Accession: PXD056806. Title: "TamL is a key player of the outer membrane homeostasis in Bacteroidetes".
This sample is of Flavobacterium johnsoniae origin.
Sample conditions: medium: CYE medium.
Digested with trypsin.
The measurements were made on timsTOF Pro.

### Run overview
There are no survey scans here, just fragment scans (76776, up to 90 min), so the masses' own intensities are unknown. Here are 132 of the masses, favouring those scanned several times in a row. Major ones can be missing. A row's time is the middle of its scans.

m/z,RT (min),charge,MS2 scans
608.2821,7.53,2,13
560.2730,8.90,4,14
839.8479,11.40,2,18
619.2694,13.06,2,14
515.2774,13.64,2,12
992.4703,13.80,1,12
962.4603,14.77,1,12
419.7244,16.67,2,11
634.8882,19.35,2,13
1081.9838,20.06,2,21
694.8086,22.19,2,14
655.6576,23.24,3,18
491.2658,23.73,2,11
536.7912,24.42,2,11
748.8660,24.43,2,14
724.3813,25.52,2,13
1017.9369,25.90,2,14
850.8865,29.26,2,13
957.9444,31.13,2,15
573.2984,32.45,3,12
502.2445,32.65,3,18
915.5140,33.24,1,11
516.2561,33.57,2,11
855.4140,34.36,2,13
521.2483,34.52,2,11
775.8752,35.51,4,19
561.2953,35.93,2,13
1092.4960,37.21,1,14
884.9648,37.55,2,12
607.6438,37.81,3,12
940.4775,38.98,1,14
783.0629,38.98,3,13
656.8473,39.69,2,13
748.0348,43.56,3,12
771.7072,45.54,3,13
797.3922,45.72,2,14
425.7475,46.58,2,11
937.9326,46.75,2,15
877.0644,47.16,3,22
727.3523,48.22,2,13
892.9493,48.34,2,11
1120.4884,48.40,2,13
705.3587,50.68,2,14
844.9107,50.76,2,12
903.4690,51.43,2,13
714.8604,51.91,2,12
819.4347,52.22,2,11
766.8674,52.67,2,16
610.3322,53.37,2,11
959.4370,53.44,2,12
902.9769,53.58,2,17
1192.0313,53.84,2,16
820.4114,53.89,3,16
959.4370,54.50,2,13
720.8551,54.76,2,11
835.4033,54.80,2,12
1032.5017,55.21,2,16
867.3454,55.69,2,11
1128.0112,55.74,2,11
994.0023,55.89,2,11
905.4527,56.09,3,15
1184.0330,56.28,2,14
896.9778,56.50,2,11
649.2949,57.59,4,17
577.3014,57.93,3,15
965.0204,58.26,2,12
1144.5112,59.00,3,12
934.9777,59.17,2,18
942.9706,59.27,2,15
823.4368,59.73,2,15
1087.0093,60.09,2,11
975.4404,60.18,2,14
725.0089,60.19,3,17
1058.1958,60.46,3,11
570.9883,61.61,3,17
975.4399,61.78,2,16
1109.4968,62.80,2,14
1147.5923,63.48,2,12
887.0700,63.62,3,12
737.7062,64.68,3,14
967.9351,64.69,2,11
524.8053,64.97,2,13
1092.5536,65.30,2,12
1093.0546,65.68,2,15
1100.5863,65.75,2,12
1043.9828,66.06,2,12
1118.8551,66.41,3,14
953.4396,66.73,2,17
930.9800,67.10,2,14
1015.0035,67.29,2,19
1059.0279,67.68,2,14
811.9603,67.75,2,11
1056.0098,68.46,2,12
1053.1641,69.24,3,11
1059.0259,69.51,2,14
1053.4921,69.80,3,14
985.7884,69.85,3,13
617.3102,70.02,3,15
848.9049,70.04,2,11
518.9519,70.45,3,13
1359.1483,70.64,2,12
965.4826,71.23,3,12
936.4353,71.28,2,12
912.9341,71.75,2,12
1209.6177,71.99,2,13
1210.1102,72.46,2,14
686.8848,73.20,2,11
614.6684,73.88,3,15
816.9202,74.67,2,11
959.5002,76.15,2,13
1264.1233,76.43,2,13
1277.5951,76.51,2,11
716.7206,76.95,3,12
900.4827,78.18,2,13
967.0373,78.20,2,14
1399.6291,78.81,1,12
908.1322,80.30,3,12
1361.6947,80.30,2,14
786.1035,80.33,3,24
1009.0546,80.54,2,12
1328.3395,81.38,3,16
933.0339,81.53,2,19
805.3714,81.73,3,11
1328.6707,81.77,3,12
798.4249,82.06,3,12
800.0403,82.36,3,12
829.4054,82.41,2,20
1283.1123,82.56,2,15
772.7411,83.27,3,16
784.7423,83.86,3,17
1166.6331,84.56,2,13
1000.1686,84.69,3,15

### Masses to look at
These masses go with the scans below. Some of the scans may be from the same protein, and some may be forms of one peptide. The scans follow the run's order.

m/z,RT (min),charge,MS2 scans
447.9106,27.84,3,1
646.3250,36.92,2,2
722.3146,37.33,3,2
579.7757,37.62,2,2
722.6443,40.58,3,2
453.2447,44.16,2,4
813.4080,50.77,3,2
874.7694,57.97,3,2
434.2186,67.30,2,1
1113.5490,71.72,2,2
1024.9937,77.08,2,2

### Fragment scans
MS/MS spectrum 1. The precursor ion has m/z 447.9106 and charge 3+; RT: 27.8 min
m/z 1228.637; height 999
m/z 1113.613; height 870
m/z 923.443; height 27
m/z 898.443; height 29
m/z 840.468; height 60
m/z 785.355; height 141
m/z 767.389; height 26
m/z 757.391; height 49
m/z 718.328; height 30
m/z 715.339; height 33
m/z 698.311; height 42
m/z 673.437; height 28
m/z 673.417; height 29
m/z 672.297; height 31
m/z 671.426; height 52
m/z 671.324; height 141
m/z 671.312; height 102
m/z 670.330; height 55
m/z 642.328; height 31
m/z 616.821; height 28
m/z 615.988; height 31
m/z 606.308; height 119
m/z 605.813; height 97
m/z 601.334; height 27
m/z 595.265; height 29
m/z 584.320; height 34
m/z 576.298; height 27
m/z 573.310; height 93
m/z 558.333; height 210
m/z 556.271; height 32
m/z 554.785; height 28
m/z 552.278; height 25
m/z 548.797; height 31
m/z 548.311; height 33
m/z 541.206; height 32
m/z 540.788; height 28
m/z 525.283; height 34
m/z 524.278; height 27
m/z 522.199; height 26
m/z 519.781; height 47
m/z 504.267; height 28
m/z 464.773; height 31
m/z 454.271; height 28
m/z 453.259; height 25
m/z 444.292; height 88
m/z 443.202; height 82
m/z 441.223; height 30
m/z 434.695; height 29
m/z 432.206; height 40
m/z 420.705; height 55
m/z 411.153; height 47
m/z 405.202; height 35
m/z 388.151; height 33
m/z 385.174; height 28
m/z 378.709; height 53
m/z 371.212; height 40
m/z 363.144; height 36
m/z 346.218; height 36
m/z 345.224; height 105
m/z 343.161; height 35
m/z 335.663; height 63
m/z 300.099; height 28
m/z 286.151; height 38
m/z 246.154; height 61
What it could be:
1. LDGNRDLNVVAR	very strong, 99%
From: Phosphate-selective porin O and P (SAMN05444388_11164, A0A1M7EWZ4)
Peaks accounted for:
246.15,y2
345.22,y3
444.29,y4
558.33,y5
671.43,y6
1113.61,y10
1228.64,y11
671.31,b6
898.44,b8
548.80,b10^2
584.32,b11^2
548.31,y10-H2O^2
605.81,y11-H2O^2
606.31,y11-NH3^2
343.16,int(DLN)
443.20,int(DGNR)

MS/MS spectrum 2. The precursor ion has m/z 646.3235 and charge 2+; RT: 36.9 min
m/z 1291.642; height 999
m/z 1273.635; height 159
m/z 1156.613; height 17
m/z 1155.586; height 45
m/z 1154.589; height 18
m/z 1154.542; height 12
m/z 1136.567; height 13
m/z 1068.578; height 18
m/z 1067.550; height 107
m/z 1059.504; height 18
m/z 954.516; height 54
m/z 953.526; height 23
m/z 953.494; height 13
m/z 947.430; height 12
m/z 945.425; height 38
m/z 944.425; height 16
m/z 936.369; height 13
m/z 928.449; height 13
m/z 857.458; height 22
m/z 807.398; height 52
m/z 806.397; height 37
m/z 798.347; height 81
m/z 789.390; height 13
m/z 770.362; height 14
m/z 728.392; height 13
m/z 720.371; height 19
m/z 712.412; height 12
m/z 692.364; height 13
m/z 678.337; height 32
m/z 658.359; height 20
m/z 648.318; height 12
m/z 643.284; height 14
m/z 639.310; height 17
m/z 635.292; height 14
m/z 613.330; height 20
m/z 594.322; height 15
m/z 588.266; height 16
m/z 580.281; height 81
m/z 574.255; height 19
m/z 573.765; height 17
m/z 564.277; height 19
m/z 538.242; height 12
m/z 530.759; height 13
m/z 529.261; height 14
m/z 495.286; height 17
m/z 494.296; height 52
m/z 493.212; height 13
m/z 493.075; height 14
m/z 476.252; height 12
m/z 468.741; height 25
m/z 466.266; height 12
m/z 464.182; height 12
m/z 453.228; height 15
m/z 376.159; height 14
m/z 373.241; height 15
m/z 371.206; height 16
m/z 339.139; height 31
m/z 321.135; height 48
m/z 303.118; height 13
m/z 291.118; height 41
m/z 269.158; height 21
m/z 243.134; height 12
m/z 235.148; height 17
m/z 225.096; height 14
What it could be:
1. HSNPGAAYFLSK	very strong, 99%
From: Aspartate carbamoyltransferase catalytic subunit (pyrB, A5FB79)
Peaks accounted for:
494.30,y4
728.39,y6
953.49,y9
1067.55,y10
1154.59,y11
225.10,b2
339.14,b3
493.21,b5
635.29,b7
798.35,b8
945.43,b9
468.74,y9-NH3^2
1136.57,y11-H2O
321.14,b3-H2O
564.28,b11-H2O^2
1291.64,prec

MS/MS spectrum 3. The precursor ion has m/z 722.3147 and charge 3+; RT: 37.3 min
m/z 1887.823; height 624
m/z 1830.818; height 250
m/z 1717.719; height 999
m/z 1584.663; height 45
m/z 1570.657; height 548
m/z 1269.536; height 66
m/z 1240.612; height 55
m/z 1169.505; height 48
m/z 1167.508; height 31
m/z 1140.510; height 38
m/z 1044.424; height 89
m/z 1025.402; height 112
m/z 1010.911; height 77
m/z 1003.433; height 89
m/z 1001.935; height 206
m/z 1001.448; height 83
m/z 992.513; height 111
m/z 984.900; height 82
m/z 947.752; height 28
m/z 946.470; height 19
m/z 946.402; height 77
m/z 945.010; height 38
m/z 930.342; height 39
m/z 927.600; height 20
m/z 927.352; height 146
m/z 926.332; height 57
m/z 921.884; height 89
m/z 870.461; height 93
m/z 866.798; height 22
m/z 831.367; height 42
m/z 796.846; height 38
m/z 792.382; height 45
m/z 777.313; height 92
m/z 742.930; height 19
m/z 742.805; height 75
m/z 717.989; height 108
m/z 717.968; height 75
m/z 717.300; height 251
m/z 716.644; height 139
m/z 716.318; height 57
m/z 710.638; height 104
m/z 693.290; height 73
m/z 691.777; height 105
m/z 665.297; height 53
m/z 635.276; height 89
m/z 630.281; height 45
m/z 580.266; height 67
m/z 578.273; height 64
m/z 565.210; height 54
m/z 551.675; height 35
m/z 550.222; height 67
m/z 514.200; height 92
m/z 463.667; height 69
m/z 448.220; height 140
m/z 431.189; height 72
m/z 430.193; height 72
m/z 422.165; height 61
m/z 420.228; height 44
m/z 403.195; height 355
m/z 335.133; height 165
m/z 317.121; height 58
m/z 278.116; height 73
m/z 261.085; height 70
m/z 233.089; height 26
What it could be:
1. YNGLFSTNDKVSC[Carbamidomethyl]EQC[Carbamidomethyl]DK	very strong, 99%
From: Phosphate-selective porin O and P (SAMN05444388_11164, A0A1M7EWZ4)
Peaks accounted for:
422.17,y3
550.22,y4
926.33,y7
463.67,y7^2
1025.40,y8
691.78,y11^2
1570.66,y13
1717.72,y14
1830.82,y15
1887.82,y16
1001.45,y17^2
278.12,b2
335.13,b3
448.22,b4
1140.51,b10
777.31,y13-NH3^2
261.09,b2-NH3
317.12,b3-H2O
431.19,b4-NH3
665.30,b6-NH3
716.32,prec-H2O^3
716.64,prec-NH3^3

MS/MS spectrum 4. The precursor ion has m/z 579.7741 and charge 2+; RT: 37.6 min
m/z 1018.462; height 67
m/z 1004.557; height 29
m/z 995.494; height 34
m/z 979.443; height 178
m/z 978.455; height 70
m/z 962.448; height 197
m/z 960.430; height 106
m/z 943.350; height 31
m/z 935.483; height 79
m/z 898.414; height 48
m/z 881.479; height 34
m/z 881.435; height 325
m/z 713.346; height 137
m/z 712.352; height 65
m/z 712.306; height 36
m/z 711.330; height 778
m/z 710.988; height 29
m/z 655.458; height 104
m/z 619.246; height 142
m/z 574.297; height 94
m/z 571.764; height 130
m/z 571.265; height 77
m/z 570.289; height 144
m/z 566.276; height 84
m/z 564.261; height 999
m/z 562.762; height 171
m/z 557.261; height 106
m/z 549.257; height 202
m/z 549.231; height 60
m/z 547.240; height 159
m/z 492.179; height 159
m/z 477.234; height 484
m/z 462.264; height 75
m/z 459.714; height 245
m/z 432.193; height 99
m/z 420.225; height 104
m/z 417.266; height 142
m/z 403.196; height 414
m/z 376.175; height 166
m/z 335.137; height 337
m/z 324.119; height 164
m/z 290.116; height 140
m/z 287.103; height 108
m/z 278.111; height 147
Relative to scan 3, the neutral mass is about 1006.39 Da lighter. The peaks in common include that scan's b2 and b3. Moved by the same mass: scan 3's y13 to 564.26 (y5 here), y14 to 711.33 (y6 here), y16 to 881.44 (y8 here).
What it could be:
1. YNGLFSTNDK	very strong, 99%
From: Phosphate-selective porin O and P (SAMN05444388_11164, A0A1M7EWZ4)
Peaks accounted for:
477.23,y4
564.26,y5
711.33,y6
881.44,y8
995.49,y9
278.11,b2
335.14,b3
547.24,y5-NH3
978.46,y9-NH3
571.27,prec-NH3^2

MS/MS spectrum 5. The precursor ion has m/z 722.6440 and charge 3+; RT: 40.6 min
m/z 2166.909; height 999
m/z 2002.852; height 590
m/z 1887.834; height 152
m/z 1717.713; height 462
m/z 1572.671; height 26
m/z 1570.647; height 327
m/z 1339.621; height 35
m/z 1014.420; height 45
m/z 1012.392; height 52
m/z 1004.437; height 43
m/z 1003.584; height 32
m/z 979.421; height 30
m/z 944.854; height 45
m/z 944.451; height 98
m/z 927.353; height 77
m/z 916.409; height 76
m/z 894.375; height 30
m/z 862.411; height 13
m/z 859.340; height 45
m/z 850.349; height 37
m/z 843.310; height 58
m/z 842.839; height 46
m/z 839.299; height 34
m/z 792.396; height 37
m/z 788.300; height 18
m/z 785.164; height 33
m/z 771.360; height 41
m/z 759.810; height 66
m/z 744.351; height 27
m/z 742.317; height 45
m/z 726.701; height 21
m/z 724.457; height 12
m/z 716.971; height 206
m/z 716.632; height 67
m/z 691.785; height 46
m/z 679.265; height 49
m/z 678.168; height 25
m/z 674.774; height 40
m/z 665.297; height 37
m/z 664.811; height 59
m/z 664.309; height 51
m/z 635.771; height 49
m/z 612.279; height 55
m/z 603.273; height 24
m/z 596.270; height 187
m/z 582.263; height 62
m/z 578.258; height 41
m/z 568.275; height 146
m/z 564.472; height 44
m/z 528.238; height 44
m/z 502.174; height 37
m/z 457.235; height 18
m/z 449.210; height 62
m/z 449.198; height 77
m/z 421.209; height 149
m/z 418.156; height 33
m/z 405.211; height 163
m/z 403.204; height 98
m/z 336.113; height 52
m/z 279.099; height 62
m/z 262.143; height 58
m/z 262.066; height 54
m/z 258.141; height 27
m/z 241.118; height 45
Against scan 3, the neutral mass is about 0.99 Da heavier. The peaks in common include scan 3's y11^2, y13, y14 and y16. Shifted by that mass: scan 3's b2 to 279.10, b3 to 336.11, b4 to 449.20.
What it could be:
1. YN[Deamidated]GLFSTNDKVSC[Carbamidomethyl]EQC[Carbamidomethyl]DK	strong, 95%
From: Phosphate-selective porin O and P (SAMN05444388_11164, A0A1M7EWZ4)
Peaks accounted for:
262.14,y2
679.27,y5
839.30,y6
691.79,y11^2
742.32,y12^2
1570.65,y13
1717.71,y14
1887.83,y16
2002.85,y17
279.10,b2
336.11,b3
449.20,b4
596.27,b5
664.31,b12^2
850.35,y14-H2O^2
262.07,b2-NH3
578.26,b5-H2O
665.30,b6-H2O
612.28,b11-NH3^2
421.21,a4
568.28,a5
716.63,prec-H2O^3
716.97,prec-NH3^3
405.21,int(GLFS)
418.16,int(STND)
664.81,b12^2 isotope

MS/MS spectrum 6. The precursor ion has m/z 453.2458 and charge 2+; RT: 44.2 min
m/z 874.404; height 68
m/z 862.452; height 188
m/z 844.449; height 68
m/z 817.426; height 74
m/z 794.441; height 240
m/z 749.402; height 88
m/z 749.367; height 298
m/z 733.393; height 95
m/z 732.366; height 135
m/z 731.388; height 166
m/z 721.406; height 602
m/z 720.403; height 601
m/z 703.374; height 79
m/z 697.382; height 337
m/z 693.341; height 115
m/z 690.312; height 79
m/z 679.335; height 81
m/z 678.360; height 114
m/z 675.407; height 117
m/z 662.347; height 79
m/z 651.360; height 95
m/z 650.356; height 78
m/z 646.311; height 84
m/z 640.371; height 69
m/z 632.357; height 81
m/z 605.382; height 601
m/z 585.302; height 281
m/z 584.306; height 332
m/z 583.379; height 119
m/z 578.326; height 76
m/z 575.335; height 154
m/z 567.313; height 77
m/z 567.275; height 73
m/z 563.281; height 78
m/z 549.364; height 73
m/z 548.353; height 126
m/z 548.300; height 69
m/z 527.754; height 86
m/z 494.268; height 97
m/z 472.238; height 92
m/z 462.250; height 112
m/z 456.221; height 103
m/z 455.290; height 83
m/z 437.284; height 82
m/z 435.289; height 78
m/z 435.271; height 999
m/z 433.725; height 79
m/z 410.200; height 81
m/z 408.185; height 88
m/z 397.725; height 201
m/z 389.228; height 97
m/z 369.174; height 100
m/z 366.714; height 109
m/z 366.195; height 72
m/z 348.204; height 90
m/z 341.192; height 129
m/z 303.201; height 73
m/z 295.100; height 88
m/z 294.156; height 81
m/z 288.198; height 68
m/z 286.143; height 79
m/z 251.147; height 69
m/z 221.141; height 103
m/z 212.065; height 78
What it could be:
1. ANN[Deamidated]GLFIR	very strong, 99%
From: Phosphate-selective porin O and P (SAMN05444388_11164, A0A1M7EWZ4)
Peaks accounted for:
288.20,y2
435.27,y3
548.35,y4
605.38,y5
720.40,y6
703.37,y6-NH3
817.43,y7-NH3

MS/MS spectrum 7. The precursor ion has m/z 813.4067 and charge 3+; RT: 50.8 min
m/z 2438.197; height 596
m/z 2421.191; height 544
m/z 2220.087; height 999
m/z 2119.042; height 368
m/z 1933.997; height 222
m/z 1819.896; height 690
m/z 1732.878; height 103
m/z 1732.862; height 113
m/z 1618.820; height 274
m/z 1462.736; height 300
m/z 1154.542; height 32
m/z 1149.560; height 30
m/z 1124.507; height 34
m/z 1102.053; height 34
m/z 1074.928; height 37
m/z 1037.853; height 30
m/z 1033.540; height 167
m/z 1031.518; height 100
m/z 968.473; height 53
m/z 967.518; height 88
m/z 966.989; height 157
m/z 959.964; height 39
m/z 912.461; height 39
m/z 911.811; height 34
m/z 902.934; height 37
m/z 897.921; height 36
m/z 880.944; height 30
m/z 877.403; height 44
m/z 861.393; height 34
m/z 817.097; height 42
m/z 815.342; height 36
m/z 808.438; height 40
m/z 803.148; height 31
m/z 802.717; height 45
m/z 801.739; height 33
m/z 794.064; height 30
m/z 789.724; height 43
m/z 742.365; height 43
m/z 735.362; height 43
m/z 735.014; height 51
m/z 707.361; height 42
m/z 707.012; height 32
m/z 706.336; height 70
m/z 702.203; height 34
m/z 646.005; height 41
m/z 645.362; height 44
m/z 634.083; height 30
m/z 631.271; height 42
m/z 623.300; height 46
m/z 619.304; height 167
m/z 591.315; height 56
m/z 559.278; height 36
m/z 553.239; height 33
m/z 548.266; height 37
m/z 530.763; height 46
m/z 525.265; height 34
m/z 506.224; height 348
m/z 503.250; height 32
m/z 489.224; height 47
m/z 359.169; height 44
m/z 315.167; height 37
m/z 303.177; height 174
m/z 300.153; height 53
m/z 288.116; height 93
What it could be:
1. AFTGEISNGVTVNDPQYVKDQR	very strong, 99%
From: Phosphate-selective porin O and P (SAMN05444388_11164, A0A1M7EWZ4)
Peaks accounted for:
303.18,y2
645.36,y5
808.44,y6
1033.54,y8
1462.74,y12
1618.82,y14
1732.86,y15
1819.90,y16
966.99,y17^2
1031.52,y18^2
2119.04,y19
2220.09,y20
789.72,y21^3
506.22,b5
619.30,b6
706.34,b7
877.40,b9
623.30,y10-NH3^2
359.17,b4-H2O
591.32,a6
2438.20,prec
300.15,int(GEI)
315.17,int(ISN)

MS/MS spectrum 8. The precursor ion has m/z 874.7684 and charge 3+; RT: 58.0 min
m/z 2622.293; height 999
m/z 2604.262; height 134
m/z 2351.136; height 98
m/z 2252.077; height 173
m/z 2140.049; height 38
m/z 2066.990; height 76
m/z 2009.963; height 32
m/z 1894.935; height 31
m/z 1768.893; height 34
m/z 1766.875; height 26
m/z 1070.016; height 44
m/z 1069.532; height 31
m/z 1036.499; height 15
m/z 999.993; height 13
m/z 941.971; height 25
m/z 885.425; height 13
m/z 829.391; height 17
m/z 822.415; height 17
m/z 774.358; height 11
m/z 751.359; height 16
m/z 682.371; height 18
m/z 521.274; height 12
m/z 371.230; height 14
What it could be:
1. ASIVNAGDGAHEHPTQALLDSYSIR	strong, 90%
From: Aspartate carbamoyltransferase catalytic subunit (pyrB, A5FB79)
Peaks accounted for:
682.37,y12^2
1766.88,y15
1894.94,y17
2009.96,y18
2066.99,y19
1069.53,y20^2
2252.08,y21
2351.14,y22
371.23,b4
885.43,b18^2
941.97,b19^2
521.27,y4-NH3
2622.29,prec

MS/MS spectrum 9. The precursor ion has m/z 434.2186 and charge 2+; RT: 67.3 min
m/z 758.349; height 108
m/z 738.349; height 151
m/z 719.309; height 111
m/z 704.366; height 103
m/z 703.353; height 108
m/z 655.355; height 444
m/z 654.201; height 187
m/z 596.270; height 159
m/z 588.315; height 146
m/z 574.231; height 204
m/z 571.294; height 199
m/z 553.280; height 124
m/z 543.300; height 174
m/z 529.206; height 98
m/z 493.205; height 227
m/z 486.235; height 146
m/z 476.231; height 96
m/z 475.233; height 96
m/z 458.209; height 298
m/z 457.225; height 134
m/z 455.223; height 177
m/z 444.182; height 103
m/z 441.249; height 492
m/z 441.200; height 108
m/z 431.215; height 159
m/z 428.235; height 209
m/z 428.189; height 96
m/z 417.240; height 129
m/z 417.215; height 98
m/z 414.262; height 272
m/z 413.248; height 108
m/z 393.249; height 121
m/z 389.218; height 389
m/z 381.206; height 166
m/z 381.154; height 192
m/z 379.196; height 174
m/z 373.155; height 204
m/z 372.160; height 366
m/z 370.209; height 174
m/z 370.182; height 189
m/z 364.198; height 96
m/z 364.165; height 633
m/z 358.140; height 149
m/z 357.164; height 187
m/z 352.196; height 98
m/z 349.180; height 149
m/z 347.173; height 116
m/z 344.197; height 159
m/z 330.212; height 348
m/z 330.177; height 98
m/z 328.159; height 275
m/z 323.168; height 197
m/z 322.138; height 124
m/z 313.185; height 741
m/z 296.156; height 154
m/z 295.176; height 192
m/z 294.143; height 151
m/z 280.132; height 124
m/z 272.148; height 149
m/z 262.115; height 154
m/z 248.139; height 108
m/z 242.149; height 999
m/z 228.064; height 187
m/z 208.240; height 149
What it could be:
1. LQAQFNF	strong, 85%
From: Phosphate-selective porin O and P (SAMN05444388_11164, A0A1M7EWZ4)
Peaks accounted for:
280.13,y2
242.15,b2
313.19,b3
441.25,b4
588.32,b5
295.18,b3-H2O
296.16,b3-NH3
571.29,b5-NH3
347.17,int(AQF)
475.23,int(QAQF)

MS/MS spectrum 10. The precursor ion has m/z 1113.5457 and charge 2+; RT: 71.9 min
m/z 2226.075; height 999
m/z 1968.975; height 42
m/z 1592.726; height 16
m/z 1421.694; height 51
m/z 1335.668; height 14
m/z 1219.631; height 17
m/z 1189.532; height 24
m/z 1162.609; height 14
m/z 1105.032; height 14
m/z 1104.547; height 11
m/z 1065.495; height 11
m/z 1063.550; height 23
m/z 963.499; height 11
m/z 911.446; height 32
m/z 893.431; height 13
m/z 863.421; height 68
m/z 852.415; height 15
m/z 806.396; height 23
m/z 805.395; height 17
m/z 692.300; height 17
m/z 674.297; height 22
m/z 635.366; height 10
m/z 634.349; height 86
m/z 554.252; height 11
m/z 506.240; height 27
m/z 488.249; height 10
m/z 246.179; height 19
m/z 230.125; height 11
What it could be:
1. WAFTGEISN[Deamidated]GVTVNDPQYVK	strong, 95%
From: Phosphate-selective porin O and P (SAMN05444388_11164, A0A1M7EWZ4)
Peaks accounted for:
246.18,y2
634.35,y5
863.42,y7
1063.55,y9
1162.61,y10
1219.63,y11
1421.69,y13
911.45,y17^2
1968.98,y18
506.24,b4
692.30,b6
805.40,b7
1592.73,b15
852.42,y16-NH3^2
674.30,b6-H2O
230.13,a2
1104.55,prec-H2O^2
1105.03,prec-NH3^2
2226.08,prec
488.25,int(PQYV)

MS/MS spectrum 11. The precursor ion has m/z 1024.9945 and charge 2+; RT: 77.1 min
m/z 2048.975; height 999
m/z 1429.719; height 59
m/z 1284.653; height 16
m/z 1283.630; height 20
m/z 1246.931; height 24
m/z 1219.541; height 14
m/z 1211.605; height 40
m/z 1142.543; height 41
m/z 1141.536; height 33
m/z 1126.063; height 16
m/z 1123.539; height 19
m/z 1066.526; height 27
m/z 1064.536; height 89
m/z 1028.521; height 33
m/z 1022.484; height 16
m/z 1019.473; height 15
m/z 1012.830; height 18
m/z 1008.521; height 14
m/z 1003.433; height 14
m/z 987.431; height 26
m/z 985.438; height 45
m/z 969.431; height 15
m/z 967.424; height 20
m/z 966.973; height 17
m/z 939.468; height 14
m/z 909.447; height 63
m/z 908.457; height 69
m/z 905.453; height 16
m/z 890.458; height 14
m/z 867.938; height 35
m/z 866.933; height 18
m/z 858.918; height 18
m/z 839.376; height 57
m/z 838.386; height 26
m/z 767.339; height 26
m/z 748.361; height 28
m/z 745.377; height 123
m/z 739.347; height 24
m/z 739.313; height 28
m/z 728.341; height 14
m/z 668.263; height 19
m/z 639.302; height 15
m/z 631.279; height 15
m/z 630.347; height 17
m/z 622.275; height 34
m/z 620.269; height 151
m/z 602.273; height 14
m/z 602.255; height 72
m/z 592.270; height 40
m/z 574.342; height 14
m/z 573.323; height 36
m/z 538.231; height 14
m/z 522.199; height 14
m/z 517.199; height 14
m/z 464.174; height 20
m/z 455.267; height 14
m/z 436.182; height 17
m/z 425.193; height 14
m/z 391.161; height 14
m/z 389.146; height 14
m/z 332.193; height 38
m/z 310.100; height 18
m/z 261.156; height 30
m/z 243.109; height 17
What it could be:
1. GSGDFGVFAFGVYN[Deamidated]GQIANK	strong, 95%
From: Phosphate-selective porin O and P (SAMN05444388_11164, A0A1M7EWZ4)
Peaks accounted for:
261.16,y2
332.19,y3
630.35,y6
745.38,y7
908.46,y8
1064.54,y10
1211.61,y11
1429.72,y13
866.93,y16^2
464.17,b5
620.27,b7
767.34,b8
838.39,b9
985.44,b10
1141.54,b12
602.26,b7-H2O
967.42,b10-H2O
1123.54,b12-H2O
436.18,a5
592.27,a7
2048.98,prec
1142.54,b12 isotope

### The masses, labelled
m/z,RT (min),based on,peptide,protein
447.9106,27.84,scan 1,LDGNRDLNVVAR,Phosphate-selective porin O and P (A0A1M7EWZ4)
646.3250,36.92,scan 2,HSNPGAAYFLSK,pyrB
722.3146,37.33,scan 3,YNGLFSTNDKVSC[Carbamidomethyl]EQC[Carbamidomethyl]DK,Phosphate-selective porin O and P (A0A1M7EWZ4)
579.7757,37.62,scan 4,YNGLFSTNDK,Phosphate-selective porin O and P (A0A1M7EWZ4)
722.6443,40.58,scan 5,YN[Deamidated]GLFSTNDKVSC[Carbamidomethyl]EQC[Carbamidomethyl]DK,Phosphate-selective porin O and P (A0A1M7EWZ4)
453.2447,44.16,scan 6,ANN[Deamidated]GLFIR,Phosphate-selective porin O and P (A0A1M7EWZ4)
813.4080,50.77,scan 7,AFTGEISNGVTVNDPQYVKDQR,Phosphate-selective porin O and P (A0A1M7EWZ4)
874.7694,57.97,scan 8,ASIVNAGDGAHEHPTQALLDSYSIR,pyrB
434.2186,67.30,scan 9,LQAQFNF,Phosphate-selective porin O and P (A0A1M7EWZ4)
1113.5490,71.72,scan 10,WAFTGEISN[Deamidated]GVTVNDPQYVK,Phosphate-selective porin O and P (A0A1M7EWZ4)
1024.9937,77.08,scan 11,GSGDFGVFAFGVYN[Deamidated]GQIANK,Phosphate-selective porin O and P (A0A1M7EWZ4)

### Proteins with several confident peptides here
- Scans 1, 3, 4, 5, 6, 7, 9, 10 and 11: 8 peptides of Phosphate-selective porin O and P (SAMN05444388_11164, A0A1M7EWZ4). These scans cover residues 70-87, 100-107, 224-255, 278-300 and 425-431 of its 431 residues.
- Scans 2 and 8: 2 peptides of Aspartate carbamoyltransferase catalytic subunit (pyrB, A5FB79). These scans cover residues 110-121 and 125-149 of its 308 residues.